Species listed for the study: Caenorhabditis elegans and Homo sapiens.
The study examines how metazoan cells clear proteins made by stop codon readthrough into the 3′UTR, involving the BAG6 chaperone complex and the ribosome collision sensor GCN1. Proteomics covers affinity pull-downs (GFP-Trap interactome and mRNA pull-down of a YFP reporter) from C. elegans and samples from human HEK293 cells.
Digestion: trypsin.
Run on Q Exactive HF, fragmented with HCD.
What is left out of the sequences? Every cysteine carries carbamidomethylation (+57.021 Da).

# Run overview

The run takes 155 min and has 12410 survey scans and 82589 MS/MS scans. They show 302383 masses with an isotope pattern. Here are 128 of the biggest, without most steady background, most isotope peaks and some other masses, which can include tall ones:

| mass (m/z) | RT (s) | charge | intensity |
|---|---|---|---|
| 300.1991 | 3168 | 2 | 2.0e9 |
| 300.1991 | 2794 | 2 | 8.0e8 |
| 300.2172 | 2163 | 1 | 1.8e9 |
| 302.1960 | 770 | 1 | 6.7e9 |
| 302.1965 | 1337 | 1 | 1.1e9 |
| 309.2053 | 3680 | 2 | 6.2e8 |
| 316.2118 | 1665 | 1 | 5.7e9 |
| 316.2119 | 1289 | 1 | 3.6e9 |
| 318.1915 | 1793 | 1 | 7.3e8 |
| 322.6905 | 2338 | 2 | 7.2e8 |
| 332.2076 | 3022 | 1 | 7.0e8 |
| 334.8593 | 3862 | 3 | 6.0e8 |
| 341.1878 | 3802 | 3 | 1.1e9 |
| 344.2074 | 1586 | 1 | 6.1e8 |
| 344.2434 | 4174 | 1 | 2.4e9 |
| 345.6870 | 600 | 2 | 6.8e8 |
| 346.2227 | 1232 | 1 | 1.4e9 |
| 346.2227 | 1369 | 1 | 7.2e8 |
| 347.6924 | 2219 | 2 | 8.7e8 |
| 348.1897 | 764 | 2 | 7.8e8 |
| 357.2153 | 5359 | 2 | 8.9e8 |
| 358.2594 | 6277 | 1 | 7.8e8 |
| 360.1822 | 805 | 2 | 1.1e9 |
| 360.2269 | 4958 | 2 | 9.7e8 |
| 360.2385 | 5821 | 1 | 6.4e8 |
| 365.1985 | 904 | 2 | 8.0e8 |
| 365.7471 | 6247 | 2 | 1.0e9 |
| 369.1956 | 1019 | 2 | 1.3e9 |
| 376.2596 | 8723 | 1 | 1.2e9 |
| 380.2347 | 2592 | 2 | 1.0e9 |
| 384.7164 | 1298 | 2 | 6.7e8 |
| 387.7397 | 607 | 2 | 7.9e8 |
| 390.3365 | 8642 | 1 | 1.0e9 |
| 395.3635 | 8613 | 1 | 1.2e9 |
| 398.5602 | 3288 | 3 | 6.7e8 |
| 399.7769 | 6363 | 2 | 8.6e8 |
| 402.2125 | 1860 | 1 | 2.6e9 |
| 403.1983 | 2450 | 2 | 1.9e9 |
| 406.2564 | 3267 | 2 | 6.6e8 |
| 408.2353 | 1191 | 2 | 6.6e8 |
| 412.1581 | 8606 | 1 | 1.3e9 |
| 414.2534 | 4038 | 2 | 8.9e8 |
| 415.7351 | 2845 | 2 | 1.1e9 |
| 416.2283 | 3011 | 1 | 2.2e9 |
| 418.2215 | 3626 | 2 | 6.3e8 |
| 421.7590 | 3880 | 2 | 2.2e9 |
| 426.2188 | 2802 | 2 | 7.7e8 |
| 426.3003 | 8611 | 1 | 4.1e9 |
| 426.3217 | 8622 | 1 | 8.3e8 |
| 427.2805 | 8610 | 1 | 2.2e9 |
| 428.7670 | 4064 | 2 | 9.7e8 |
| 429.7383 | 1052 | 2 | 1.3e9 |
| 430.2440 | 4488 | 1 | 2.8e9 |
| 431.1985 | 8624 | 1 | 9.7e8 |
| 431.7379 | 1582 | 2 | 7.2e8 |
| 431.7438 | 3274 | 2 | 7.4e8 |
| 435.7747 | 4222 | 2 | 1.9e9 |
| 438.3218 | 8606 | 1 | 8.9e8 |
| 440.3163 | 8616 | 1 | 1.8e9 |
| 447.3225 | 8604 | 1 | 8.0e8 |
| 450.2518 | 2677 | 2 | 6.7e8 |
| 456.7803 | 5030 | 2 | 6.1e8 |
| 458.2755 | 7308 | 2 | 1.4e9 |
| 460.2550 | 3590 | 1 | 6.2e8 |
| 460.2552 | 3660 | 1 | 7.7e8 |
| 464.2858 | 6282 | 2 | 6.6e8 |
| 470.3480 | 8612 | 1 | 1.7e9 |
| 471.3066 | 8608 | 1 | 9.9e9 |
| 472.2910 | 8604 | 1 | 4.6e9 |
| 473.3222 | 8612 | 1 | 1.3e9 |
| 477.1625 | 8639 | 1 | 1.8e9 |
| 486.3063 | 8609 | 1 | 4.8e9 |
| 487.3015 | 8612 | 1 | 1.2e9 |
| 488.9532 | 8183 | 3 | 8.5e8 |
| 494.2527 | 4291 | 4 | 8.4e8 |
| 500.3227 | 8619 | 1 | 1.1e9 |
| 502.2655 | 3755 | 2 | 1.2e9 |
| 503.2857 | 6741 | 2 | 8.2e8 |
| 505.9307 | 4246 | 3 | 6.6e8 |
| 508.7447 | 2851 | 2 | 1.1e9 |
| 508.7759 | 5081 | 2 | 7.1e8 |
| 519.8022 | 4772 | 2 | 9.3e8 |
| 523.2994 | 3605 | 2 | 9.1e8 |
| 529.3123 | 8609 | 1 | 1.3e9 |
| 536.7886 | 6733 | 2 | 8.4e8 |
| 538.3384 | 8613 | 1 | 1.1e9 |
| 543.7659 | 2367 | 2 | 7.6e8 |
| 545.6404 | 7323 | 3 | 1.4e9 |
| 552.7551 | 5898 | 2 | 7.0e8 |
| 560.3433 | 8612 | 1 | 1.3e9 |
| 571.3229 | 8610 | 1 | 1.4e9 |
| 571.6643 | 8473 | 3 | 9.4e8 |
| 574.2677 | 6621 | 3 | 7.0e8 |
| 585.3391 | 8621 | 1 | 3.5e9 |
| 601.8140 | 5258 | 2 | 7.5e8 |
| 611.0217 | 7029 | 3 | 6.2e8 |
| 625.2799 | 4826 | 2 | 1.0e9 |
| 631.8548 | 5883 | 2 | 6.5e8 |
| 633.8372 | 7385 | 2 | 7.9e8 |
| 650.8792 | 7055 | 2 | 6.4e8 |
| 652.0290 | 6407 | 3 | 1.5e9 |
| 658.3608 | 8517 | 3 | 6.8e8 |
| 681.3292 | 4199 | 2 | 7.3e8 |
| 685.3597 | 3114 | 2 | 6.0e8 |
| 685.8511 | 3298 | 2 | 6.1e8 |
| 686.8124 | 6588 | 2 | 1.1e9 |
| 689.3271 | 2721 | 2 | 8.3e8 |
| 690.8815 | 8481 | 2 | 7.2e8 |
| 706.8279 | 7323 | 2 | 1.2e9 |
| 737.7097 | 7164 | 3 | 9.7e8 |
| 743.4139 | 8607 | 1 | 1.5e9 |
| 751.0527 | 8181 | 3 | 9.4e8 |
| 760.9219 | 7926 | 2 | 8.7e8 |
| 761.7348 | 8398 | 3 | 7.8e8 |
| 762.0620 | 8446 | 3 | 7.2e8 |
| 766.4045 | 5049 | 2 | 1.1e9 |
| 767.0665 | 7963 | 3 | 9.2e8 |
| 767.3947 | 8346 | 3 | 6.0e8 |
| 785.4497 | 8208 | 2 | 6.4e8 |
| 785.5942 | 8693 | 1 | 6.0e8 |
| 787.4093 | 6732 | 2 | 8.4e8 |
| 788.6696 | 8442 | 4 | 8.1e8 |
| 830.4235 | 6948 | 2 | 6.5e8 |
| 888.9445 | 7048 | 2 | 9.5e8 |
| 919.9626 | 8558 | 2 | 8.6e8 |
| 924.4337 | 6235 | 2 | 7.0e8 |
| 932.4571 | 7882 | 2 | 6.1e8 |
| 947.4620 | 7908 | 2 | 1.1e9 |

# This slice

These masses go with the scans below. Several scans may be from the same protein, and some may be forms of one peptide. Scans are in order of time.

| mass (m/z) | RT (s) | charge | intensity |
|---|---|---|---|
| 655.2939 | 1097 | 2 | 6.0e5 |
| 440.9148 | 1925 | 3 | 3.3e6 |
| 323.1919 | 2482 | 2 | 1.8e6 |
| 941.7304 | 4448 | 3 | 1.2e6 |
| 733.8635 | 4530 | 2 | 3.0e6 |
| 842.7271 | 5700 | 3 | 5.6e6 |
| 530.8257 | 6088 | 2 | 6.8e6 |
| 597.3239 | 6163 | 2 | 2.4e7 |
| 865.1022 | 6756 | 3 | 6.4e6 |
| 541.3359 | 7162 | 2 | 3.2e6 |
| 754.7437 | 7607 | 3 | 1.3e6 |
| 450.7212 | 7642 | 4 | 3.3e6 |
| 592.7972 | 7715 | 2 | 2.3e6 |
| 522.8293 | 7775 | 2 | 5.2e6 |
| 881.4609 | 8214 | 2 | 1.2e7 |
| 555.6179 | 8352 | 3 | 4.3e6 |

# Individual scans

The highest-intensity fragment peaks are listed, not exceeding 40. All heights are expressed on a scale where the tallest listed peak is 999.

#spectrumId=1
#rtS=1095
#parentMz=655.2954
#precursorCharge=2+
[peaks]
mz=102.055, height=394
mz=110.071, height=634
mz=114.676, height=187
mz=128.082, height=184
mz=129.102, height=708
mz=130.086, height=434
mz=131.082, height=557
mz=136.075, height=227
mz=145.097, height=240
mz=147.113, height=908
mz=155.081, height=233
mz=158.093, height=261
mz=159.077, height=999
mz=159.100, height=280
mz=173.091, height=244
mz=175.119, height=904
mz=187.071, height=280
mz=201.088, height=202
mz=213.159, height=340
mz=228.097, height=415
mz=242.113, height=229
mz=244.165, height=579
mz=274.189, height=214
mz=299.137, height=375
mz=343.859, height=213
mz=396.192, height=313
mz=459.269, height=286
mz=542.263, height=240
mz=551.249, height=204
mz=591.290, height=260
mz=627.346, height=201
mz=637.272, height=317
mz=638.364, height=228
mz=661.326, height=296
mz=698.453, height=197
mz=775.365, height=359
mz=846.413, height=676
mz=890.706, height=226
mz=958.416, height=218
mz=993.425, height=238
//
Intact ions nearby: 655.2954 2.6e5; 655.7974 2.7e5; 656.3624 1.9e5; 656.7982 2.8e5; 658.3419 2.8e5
Rank 1: SASAM[Oxidation]ANSDANVR
Confidence: secure, 99%
Labelled peaks: 175.119 [y1+], 274.189 [y2+], 459.269 [y4+], 661.326 [y6+], 775.365 [y7+], 846.413 [y8+], 993.425 [y9+], 159.077 [b2+], 158.093 [y1-NH3+], 228.097 [b3-H2O+], 299.137 [b4-H2O+], 131.082 [a2+]

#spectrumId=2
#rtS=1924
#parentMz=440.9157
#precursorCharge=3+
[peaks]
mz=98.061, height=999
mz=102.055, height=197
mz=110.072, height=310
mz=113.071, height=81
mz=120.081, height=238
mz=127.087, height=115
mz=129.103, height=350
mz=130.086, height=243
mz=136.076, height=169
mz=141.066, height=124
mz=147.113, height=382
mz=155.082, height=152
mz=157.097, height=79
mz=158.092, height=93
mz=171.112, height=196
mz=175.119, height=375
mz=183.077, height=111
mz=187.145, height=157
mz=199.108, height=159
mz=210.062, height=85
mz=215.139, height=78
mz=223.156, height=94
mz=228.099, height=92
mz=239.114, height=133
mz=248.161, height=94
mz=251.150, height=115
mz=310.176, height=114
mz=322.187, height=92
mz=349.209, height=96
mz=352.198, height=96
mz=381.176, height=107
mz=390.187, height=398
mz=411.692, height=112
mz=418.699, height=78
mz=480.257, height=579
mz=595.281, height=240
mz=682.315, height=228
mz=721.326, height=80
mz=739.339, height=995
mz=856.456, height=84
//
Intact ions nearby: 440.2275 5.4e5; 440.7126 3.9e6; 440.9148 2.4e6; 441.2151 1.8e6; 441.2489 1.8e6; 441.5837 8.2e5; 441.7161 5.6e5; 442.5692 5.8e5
Rank 1: LTHLHEGLATTK
Confidence: secure, 99%
Labelled peaks: 147.113 [y1+], 248.161 [y2+], 349.209 [y3+], 856.456 [y8+], 215.139 [b2+], 352.198 [b3+], 129.103 [y1-H2O+], 130.086 [y1-NH3+], 187.145 [a2+], 102.055 [Imm-E], 110.072 [Imm-H]

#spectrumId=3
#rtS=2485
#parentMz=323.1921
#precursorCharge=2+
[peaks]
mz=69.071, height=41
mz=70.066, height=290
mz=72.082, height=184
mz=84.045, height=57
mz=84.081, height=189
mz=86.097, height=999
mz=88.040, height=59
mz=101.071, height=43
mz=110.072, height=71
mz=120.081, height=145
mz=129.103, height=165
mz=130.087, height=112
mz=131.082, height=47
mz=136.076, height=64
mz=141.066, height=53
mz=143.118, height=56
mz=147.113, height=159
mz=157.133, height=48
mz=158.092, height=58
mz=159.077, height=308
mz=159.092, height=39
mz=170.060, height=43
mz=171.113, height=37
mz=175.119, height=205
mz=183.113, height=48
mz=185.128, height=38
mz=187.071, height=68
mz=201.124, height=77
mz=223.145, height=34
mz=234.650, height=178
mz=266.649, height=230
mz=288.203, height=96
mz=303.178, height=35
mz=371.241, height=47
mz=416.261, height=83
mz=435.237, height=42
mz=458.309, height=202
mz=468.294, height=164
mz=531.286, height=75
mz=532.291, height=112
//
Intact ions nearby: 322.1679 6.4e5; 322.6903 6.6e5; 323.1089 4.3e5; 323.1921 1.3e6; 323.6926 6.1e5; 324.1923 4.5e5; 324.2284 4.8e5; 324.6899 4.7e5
Rank 1: none found

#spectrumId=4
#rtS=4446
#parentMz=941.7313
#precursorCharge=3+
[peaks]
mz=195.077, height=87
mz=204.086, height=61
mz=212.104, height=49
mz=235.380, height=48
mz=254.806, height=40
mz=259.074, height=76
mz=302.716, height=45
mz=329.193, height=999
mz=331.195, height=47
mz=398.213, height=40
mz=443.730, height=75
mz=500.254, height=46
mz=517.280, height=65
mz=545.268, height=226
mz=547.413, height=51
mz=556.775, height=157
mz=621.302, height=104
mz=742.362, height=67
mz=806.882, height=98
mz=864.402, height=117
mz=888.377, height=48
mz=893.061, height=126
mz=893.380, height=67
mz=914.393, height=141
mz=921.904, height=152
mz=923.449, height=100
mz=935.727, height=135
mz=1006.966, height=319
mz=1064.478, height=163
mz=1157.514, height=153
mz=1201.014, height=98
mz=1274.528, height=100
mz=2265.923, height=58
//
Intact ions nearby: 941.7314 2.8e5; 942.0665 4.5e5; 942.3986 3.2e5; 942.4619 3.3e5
Rank 1: QM[Oxidation]M[Oxidation]SGEDGLDDEIEEPEPAREGGSGR
Confidence: probable, 90%
Labelled peaks: 443.730 [y9++], 556.775 [y11++], 621.302 [y12++], 742.362 [y14++], 806.882 [y15++], 864.402 [y16++], 921.904 [y17++], 1006.966 [y19++], 1064.478 [y20++], 1157.514 [y22++], 1201.014 [y23++], 1274.528 [y24++], 212.104 [b2-CH4SO+], 259.074 [b2-NH3+], 935.727 [parent-H2O+++]

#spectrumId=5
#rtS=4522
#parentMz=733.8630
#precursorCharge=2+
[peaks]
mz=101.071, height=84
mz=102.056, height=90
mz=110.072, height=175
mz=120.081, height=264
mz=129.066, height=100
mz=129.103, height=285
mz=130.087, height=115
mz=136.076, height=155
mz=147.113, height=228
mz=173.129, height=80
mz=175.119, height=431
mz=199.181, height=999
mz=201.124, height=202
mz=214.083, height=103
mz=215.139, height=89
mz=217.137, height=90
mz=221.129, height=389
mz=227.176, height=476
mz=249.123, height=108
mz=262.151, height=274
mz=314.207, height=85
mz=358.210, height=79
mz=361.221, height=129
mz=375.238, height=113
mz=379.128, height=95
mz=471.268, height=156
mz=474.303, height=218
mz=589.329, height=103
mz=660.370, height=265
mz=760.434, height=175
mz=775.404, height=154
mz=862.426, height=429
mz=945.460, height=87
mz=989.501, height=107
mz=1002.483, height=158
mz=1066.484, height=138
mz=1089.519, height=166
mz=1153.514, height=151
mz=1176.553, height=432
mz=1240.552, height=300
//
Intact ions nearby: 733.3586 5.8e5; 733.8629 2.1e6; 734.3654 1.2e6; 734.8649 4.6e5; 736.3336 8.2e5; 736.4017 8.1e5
Rank 1: LLSSGM[Oxidation]SDADLVSR
Confidence: secure, 99%
Labelled peaks: 175.119 [y1+], 262.151 [y2+], 361.221 [y3+], 474.303 [y4+], 589.329 [y5+], 660.370 [y6+], 862.426 [y8+], 1066.484 [y10+], 1153.514 [y11+], 1240.552 [y12+], 227.176 [b2+], 314.207 [b3+], 945.460 [y9-CH4SO+], 1002.483 [y10-CH4SO+], 1089.519 [y11-CH4SO+], 1176.553 [y12-CH4SO+], 199.181 [a2+], 173.129 [int. LS-CO], 201.124 [int. LS], 379.128 [int. SSGM[Oxidation]]

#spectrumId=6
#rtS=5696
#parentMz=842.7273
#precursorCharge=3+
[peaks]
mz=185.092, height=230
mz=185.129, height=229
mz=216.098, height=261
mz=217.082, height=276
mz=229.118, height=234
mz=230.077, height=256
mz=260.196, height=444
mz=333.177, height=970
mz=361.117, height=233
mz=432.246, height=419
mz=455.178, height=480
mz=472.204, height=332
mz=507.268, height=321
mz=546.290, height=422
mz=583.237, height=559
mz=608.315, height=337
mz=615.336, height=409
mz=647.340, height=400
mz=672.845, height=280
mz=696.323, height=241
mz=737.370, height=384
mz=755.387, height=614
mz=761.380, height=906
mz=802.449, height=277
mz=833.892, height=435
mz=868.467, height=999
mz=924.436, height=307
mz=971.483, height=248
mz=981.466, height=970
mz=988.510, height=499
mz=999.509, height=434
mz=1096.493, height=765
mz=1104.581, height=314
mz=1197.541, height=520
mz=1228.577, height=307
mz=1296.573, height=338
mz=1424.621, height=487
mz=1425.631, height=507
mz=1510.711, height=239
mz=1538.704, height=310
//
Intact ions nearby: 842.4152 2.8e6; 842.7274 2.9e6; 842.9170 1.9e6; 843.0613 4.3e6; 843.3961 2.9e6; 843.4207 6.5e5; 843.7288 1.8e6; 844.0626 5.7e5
Rank 1: LANAHTFIMNDTTDGYNTNVGEK
Confidence: secure, 99%
Labelled peaks: 333.177 [y3+], 432.246 [y4+], 546.290 [y5+], 647.340 [y6+], 761.380 [y7+], 924.436 [y8+], 981.466 [y9+], 1096.493 [y10+], 1197.541 [y11+], 185.129 [b2+], 507.268 [b5+], 608.315 [b6+], 755.387 [b7+], 868.467 [b8+], 999.509 [b9+], 1228.577 [b11+], 737.370 [b7-H2O+], 216.098 [int. NT], 217.082 [int. DT], 230.077 [int. ND], 361.117 [int. MND]

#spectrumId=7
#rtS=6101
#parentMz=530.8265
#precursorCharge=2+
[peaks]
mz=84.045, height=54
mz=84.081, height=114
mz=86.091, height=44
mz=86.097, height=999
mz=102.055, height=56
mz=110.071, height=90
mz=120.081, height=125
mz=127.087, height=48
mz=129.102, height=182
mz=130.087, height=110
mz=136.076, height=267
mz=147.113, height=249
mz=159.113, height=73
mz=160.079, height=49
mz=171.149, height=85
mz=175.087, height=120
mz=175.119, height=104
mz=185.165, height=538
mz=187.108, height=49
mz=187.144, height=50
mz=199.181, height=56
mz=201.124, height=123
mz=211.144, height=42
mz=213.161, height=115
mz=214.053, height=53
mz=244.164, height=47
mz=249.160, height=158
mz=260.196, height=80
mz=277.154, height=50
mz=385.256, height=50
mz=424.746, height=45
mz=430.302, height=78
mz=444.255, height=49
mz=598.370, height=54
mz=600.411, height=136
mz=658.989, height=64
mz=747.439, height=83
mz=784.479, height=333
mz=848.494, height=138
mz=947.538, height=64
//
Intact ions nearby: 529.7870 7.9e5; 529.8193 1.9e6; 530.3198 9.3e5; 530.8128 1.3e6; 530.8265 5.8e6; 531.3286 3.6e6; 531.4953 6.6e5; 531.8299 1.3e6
Rank 1: IVTM[Oxidation]GIGILK
Confidence: secure, 99%
Labelled peaks: 147.113 [y1+], 260.196 [y2+], 430.302 [y4+], 600.411 [y6+], 747.439 [y7+], 848.494 [y8+], 424.746 [y8++], 213.161 [b2+], 129.102 [y1-H2O+], 130.087 [y1-NH3+], 185.165 [a2+], 201.124 [int. VT], 84.081 [Imm-K-NH3], 86.097 [Imm-L/I]

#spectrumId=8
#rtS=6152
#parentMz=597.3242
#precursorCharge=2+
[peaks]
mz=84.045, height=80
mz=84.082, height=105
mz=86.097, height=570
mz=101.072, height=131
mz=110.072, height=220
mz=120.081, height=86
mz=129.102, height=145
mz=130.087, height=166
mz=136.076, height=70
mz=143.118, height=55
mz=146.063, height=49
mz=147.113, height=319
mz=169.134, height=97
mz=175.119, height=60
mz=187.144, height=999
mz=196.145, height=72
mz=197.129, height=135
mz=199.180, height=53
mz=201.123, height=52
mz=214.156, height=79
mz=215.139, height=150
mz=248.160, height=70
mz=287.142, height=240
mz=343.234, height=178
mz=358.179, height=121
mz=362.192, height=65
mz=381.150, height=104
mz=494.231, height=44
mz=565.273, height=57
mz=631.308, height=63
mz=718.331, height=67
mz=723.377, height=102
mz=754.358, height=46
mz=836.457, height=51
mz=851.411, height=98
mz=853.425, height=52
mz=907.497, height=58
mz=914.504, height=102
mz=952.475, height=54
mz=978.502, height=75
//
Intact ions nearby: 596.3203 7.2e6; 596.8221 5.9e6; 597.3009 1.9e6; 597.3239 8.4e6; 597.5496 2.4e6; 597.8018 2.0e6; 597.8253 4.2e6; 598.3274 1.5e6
Rank 1: [Acetyl]-MLALHQDPVK
Confidence: secure, 99%
Labelled peaks: 147.113 [y1+], 343.234 [y3+], 723.377 [y6+], 362.192 [y6++], 836.457 [y7+], 907.497 [y8+], 287.142 [b2+], 358.179 [b3+], 851.411 [b7+], 129.102 [y1-H2O+], 130.087 [y1-NH3+], 146.063 [a1+], 169.134 [int. PV-CO], 197.129 [int. PV], 381.150 [int. HQD], 84.045 [Imm-Q-NH3], 84.082 [Imm-K-NH3], 86.097 [Imm-L/I], 101.072 [Imm-Q], 110.072 [Imm-H]

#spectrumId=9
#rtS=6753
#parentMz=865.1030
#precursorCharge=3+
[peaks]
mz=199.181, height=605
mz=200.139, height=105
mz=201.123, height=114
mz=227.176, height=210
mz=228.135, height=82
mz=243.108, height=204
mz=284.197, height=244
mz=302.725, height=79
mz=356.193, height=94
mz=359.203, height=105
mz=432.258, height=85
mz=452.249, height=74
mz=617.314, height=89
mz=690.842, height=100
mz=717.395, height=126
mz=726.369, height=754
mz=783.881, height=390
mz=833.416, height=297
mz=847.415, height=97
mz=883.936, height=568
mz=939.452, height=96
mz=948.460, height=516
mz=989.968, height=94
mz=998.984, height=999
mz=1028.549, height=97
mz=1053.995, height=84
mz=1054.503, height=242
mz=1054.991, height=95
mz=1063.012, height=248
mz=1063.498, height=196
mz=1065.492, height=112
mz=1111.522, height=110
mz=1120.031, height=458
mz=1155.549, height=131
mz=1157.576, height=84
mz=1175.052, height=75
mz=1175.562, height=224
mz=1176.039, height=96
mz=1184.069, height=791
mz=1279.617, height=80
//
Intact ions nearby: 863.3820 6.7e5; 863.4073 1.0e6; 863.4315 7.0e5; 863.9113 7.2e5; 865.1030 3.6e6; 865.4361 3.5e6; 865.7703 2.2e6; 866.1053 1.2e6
Rank 1: LIGANQTETVDAFSSGVADREASVR
Confidence: secure, 99%
Labelled peaks: 432.258 [y4+], 717.395 [y6+], 359.203 [y6++], 617.314 [y12++], 690.842 [y13++], 726.369 [y14++], 783.881 [y15++], 833.416 [y16++], 883.936 [y17++], 948.460 [y18++], 998.984 [y19++], 1063.012 [y20++], 1120.031 [y21++], 1155.549 [y22++], 1184.069 [y23++], 227.176 [b2+], 284.197 [b3+], 939.452 [y18-H2O++], 989.968 [y19-H2O++], 1053.995 [y20-H2O++], 1054.503 [y20-NH3++], 1111.522 [y21-NH3++], 1175.052 [y23-H2O++], 1175.562 [y23-NH3++], 452.249 [b5-NH3+], 199.181 [a2+], 201.123 [int. TV], 228.135 [int. GVA], 243.108 [int. NQ], 356.193 [int. IGAN]

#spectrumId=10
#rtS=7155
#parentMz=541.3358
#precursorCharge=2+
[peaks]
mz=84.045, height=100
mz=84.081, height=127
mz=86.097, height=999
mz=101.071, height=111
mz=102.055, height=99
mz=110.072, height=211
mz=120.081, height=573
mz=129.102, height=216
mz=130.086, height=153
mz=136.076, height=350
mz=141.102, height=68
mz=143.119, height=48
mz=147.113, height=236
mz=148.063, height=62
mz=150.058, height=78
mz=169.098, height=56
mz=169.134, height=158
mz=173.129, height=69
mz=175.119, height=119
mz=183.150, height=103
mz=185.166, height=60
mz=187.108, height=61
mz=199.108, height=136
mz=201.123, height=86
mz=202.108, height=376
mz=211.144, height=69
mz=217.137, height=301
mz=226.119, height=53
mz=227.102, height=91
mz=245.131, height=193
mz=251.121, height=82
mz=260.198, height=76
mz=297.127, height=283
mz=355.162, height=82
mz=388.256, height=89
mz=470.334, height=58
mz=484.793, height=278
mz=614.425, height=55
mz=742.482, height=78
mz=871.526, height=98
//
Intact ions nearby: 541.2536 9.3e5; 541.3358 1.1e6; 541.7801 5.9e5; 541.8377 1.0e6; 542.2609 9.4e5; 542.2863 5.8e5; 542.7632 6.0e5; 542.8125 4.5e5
Rank 1: LPEQLLGAIK
Confidence: secure, 99%
Labelled peaks: 147.113 [y1+], 260.198 [y2+], 388.256 [y4+], 614.425 [y6+], 742.482 [y7+], 871.526 [y8+], 484.793 [y9++], 211.144 [b2+], 129.102 [y1-H2O+], 130.086 [y1-NH3+], 183.150 [a2+], 355.162 [int. PEQ], 84.045 [Imm-E-H2O], 84.081 [Imm-K-NH3], 86.097 [Imm-L/I], 101.071 [Imm-Q], 102.055 [Imm-E]

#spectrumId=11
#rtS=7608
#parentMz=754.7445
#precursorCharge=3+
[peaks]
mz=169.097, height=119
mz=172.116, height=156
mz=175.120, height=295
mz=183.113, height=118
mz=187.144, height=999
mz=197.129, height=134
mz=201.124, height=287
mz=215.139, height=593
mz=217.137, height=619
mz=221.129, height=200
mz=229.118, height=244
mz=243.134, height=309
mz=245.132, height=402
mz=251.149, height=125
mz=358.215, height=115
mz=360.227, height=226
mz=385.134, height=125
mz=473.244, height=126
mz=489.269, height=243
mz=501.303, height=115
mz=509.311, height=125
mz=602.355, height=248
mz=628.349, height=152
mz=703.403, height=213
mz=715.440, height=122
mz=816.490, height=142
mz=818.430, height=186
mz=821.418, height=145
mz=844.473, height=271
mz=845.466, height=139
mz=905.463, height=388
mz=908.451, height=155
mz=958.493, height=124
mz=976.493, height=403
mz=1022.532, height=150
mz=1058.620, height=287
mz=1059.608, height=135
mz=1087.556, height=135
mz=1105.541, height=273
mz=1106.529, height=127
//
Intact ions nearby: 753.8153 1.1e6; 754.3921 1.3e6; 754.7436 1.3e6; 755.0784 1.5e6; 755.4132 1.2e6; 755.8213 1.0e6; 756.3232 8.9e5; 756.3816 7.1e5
Rank 1: TLTGKTITLEVEASDTIENVK
Confidence: secure, 99%
Labelled peaks: 360.227 [y3+], 489.269 [y4+], 703.403 [y6+], 818.430 [y7+], 905.463 [y8+], 976.493 [y9+], 1105.541 [y10+], 215.139 [b2+], 501.303 [b5+], 602.355 [b6+], 715.440 [b7+], 816.490 [b8+], 1058.620 [b10+], 958.493 [y9-H2O+], 197.129 [b2-H2O+], 187.144 [a2+], 201.124 [int. EV-CO], 229.118 [int. EV], 243.134 [int. LE]

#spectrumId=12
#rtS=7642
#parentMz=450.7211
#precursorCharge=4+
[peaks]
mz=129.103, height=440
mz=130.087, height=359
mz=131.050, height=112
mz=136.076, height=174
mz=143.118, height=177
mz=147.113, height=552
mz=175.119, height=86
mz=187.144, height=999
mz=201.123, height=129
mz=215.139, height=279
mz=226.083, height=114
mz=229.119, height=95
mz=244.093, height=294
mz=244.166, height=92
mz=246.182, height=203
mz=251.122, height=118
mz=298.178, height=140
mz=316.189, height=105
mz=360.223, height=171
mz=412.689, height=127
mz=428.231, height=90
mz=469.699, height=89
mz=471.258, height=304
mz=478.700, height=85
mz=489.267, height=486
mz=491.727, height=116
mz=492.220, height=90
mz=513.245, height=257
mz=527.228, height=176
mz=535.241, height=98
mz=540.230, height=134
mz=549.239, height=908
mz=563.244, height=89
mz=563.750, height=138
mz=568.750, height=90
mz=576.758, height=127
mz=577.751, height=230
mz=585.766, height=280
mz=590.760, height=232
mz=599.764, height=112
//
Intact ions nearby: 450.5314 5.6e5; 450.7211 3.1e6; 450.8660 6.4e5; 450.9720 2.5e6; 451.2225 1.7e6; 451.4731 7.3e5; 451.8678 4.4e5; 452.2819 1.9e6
Rank 1: TITLEVEASDTIENVK with a calcium ion in place of two protons (+37.947 Da) (unlocalised)
Confidence: uncertain, 40%
Labelled peaks: 147.113 [y1+], 246.182 [y2+], 360.223 [y3+], 489.267 [y4+], 215.139 [b2+], 316.189 [b3+], 129.103 [y1-H2O+], 130.087 [y1-NH3+], 471.258 [y4-H2O+], 563.244 [y10-H2O++], 298.178 [b3-H2O+], 187.144 [a2+], 201.123 [int. EV-CO], 226.083 [int. EN-H2O], 229.119 [int. EV], 244.093 [int. EN]

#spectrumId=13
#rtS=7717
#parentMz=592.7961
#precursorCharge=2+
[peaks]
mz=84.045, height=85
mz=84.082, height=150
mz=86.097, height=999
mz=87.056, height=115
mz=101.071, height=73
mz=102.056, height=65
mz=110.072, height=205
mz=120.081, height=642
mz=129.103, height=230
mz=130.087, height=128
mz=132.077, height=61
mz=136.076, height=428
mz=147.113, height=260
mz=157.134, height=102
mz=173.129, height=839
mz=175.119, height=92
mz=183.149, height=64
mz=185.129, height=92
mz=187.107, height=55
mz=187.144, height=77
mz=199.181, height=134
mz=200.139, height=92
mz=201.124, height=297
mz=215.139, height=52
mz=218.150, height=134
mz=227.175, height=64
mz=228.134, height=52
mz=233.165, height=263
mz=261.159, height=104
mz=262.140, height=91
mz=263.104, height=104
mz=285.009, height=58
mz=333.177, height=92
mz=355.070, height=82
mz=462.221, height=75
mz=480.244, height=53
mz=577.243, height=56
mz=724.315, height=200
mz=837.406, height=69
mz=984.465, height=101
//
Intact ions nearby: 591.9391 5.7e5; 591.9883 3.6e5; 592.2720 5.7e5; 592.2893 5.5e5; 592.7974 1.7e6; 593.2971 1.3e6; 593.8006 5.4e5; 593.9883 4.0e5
Rank 1: SIFIFDEADK
Confidence: secure, 99%
Labelled peaks: 147.113 [y1+], 262.140 [y2+], 333.177 [y3+], 462.221 [y4+], 577.243 [y5+], 724.315 [y6+], 837.406 [y7+], 984.465 [y8+], 201.124 [b2+], 129.103 [y1-H2O+], 130.087 [y1-NH3+], 173.129 [a2+], 233.165 [int. IF-CO], 261.159 [int. IF], 263.104 [int. FD], 84.045 [Imm-E-H2O], 84.082 [Imm-K-NH3], 86.097 [Imm-L/I], 102.056 [Imm-E], 120.081 [Imm-F]

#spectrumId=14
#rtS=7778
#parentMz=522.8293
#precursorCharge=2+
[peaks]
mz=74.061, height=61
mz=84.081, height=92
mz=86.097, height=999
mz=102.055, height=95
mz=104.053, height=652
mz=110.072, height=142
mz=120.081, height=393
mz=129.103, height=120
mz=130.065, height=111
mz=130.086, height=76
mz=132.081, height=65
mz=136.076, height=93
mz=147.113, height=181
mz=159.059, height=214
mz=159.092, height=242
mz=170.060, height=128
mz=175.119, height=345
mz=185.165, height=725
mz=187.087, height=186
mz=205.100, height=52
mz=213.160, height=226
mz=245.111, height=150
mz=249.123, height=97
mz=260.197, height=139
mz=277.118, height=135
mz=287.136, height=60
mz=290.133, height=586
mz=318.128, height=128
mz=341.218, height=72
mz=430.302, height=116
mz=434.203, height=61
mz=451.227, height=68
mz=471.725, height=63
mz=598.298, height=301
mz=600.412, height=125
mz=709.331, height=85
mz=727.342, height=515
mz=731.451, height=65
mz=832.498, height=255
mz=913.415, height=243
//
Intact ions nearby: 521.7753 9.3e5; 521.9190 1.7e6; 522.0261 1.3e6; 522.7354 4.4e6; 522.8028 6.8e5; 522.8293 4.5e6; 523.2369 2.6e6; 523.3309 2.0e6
Against scan 7, this peptide measures about 15.99 Da lighter. Shared peaks include scan 7's b2+, y1+, y2+, y4+ and y6+. Shifted by that mass: that scan's y7+ to 731.451, y8+ to 832.498.
Rank 1: IVTMGIGILK
Confidence: secure, 99%
Labelled peaks: 147.113 [y1+], 260.197 [y2+], 430.302 [y4+], 600.412 [y6+], 731.451 [y7+], 832.498 [y8+], 213.160 [b2+], 129.103 [y1-H2O+], 130.086 [y1-NH3+], 185.165 [a2+], 341.218 [int. GIGI], 74.061 [Imm-T], 84.081 [Imm-K-NH3], 86.097 [Imm-L/I], 104.053 [Imm-M]

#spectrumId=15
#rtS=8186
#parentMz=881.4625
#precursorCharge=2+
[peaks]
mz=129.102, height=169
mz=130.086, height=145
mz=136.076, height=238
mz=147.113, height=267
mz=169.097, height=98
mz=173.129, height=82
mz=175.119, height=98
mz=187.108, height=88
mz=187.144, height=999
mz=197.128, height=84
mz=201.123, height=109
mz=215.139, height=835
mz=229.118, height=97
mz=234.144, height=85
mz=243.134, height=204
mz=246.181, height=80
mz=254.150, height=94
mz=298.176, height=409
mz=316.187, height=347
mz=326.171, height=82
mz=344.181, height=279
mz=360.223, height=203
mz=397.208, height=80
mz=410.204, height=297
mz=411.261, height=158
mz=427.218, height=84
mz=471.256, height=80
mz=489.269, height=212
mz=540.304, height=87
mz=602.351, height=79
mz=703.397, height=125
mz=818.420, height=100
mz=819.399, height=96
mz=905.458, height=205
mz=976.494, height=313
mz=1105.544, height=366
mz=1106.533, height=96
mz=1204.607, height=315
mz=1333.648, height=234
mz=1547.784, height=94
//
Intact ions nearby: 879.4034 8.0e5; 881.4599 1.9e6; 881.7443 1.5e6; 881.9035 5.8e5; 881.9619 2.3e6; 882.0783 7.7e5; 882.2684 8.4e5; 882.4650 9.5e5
Relative to scan 11, the neutral mass is about 500.30 Da lighter. Shared peaks include scan 11's b2+, y3+, y4+, y6+, y7+, y8+, y9+ and y10+. Moved by the same mass: that scan's b8+ to 316.187 (b3+ here).
Rank 1: TITLEVEASDTIENVK
Confidence: secure, 99%
Labelled peaks: 147.113 [y1+], 246.181 [y2+], 360.223 [y3+], 489.269 [y4+], 602.351 [y5+], 703.397 [y6+], 818.420 [y7+], 905.458 [y8+], 976.494 [y9+], 1105.544 [y10+], 1204.607 [y11+], 1333.648 [y12+], 1547.784 [y14+], 215.139 [b2+], 316.187 [b3+], 129.102 [y1-H2O+], 130.086 [y1-NH3+], 471.256 [y4-H2O+], 197.128 [b2-H2O+], 298.176 [b3-H2O+], 411.261 [b4-H2O+], 540.304 [b5-H2O+], 187.144 [a2+], 201.123 [int. EV-CO], 229.118 [int. EV], 243.134 [int. LE], 326.171 [int. TLE-H2O], 344.181 [int. TLE]

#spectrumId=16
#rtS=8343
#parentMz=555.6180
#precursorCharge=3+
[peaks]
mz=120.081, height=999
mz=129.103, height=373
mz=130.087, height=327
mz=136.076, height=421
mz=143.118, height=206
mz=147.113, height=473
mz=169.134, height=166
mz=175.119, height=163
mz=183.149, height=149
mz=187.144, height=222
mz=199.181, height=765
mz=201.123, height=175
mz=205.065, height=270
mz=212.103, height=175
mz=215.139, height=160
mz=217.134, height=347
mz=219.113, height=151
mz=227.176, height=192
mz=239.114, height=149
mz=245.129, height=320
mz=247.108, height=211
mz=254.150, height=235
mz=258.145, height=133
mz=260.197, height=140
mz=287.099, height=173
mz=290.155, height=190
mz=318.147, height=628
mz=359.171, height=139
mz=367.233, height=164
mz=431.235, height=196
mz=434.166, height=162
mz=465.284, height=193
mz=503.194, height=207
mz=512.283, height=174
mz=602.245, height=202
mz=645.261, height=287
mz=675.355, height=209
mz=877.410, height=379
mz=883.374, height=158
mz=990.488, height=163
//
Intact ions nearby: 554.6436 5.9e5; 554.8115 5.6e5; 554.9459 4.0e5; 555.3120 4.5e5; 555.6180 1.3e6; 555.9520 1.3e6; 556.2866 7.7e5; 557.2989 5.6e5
Rank 1: M[Oxidation]GLIPFISDYHVEK
Confidence: secure, 99%
Labelled peaks: 147.113 [y1+], 512.283 [y4+], 877.410 [y7+], 205.065 [b2+], 318.147 [b3+], 431.235 [b4+], 675.355 [b6+], 990.488 [b9+], 129.103 [y1-H2O+], 130.087 [y1-NH3+], 258.145 [y2-H2O+], 254.150 [b3-CH4SO+], 367.233 [b4-CH4SO+], 290.155 [a3+], 199.181 [int. LI-CO], 201.123 [int. IS], 217.134 [int. PF-CO], 227.176 [int. LI], 245.129 [int. PF], 120.081 [Imm-F], 136.076 [Imm-Y]

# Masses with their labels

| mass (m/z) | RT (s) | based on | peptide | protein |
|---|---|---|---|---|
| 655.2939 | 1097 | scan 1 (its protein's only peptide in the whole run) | SASAM[Oxidation]ANSDANVR | cdf-1 (rests on one peptide) |
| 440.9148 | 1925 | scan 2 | LTHLHEGLATTK | let-268 |
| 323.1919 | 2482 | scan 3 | unlabelled | - |
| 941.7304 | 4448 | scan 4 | QM[Oxidation]M[Oxidation]SGEDGLDDEIEEPEPAREGGSGR | haf-9 |
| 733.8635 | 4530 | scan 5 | LLSSGM[Oxidation]SDADLVSR | cup-15 |
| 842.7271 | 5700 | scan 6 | LANAHTFIMNDTTDGYNTNVGEK | haf-9 |
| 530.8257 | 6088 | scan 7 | IVTM[Oxidation]GIGILK | rpb-3 |
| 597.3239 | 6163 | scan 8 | [Acetyl]-MLALHQDPVK | cbp-3 |
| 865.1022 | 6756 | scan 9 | LIGANQTETVDAFSSGVADREASVR | gln-1 |
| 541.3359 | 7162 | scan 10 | LPEQLLGAIK | ooc-5 |
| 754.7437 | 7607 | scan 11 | TLTGKTITLEVEASDTIENVK | ubq-2 (or a close relative) |
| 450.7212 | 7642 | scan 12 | TITLEVEASDTIENVK with a calcium ion in place of two protons (+37.947 Da) (unlocalised) (only a guess) | ubq-2 (or a close relative), if the peptide is right |
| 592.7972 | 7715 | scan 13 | SIFIFDEADK | ooc-5 |
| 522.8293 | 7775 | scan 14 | IVTMGIGILK | rpb-3 |
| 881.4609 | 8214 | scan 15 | TITLEVEASDTIENVK | ubq-2 (or a close relative) |
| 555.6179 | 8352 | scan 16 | M[Oxidation]GLIPFISDYHVEK | rpb-3 |

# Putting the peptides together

- Scans 4 and 6: 2 peptides of ABC-type antigen peptide transporter (haf-9, O44897). These scans cover residues 636-658 and 760-785 of its 815 residues.
- Scans 7, 14 and 16: 2 peptides of DNA-directed RNA polymerase RpoA/D/Rpb3-type domain-containing protein (rpb-3, Q93338). These scans cover residues 68-81 and 252-261 of its 282 residues.
- Scans 10 and 13: 2 peptides of Torsin-like protein (ooc-5, Q95NU5). These scans cover residues 173-192 of its 356 residues.
- Scans 11 and 15: 2 peptides of Ubiquitin-ribosomal protein eL40 fusion protein (ubq-2, P49632). These scans cover residues 7-27 of its 128 residues. Each could also come from a close relative. Scan 12 may belong here too.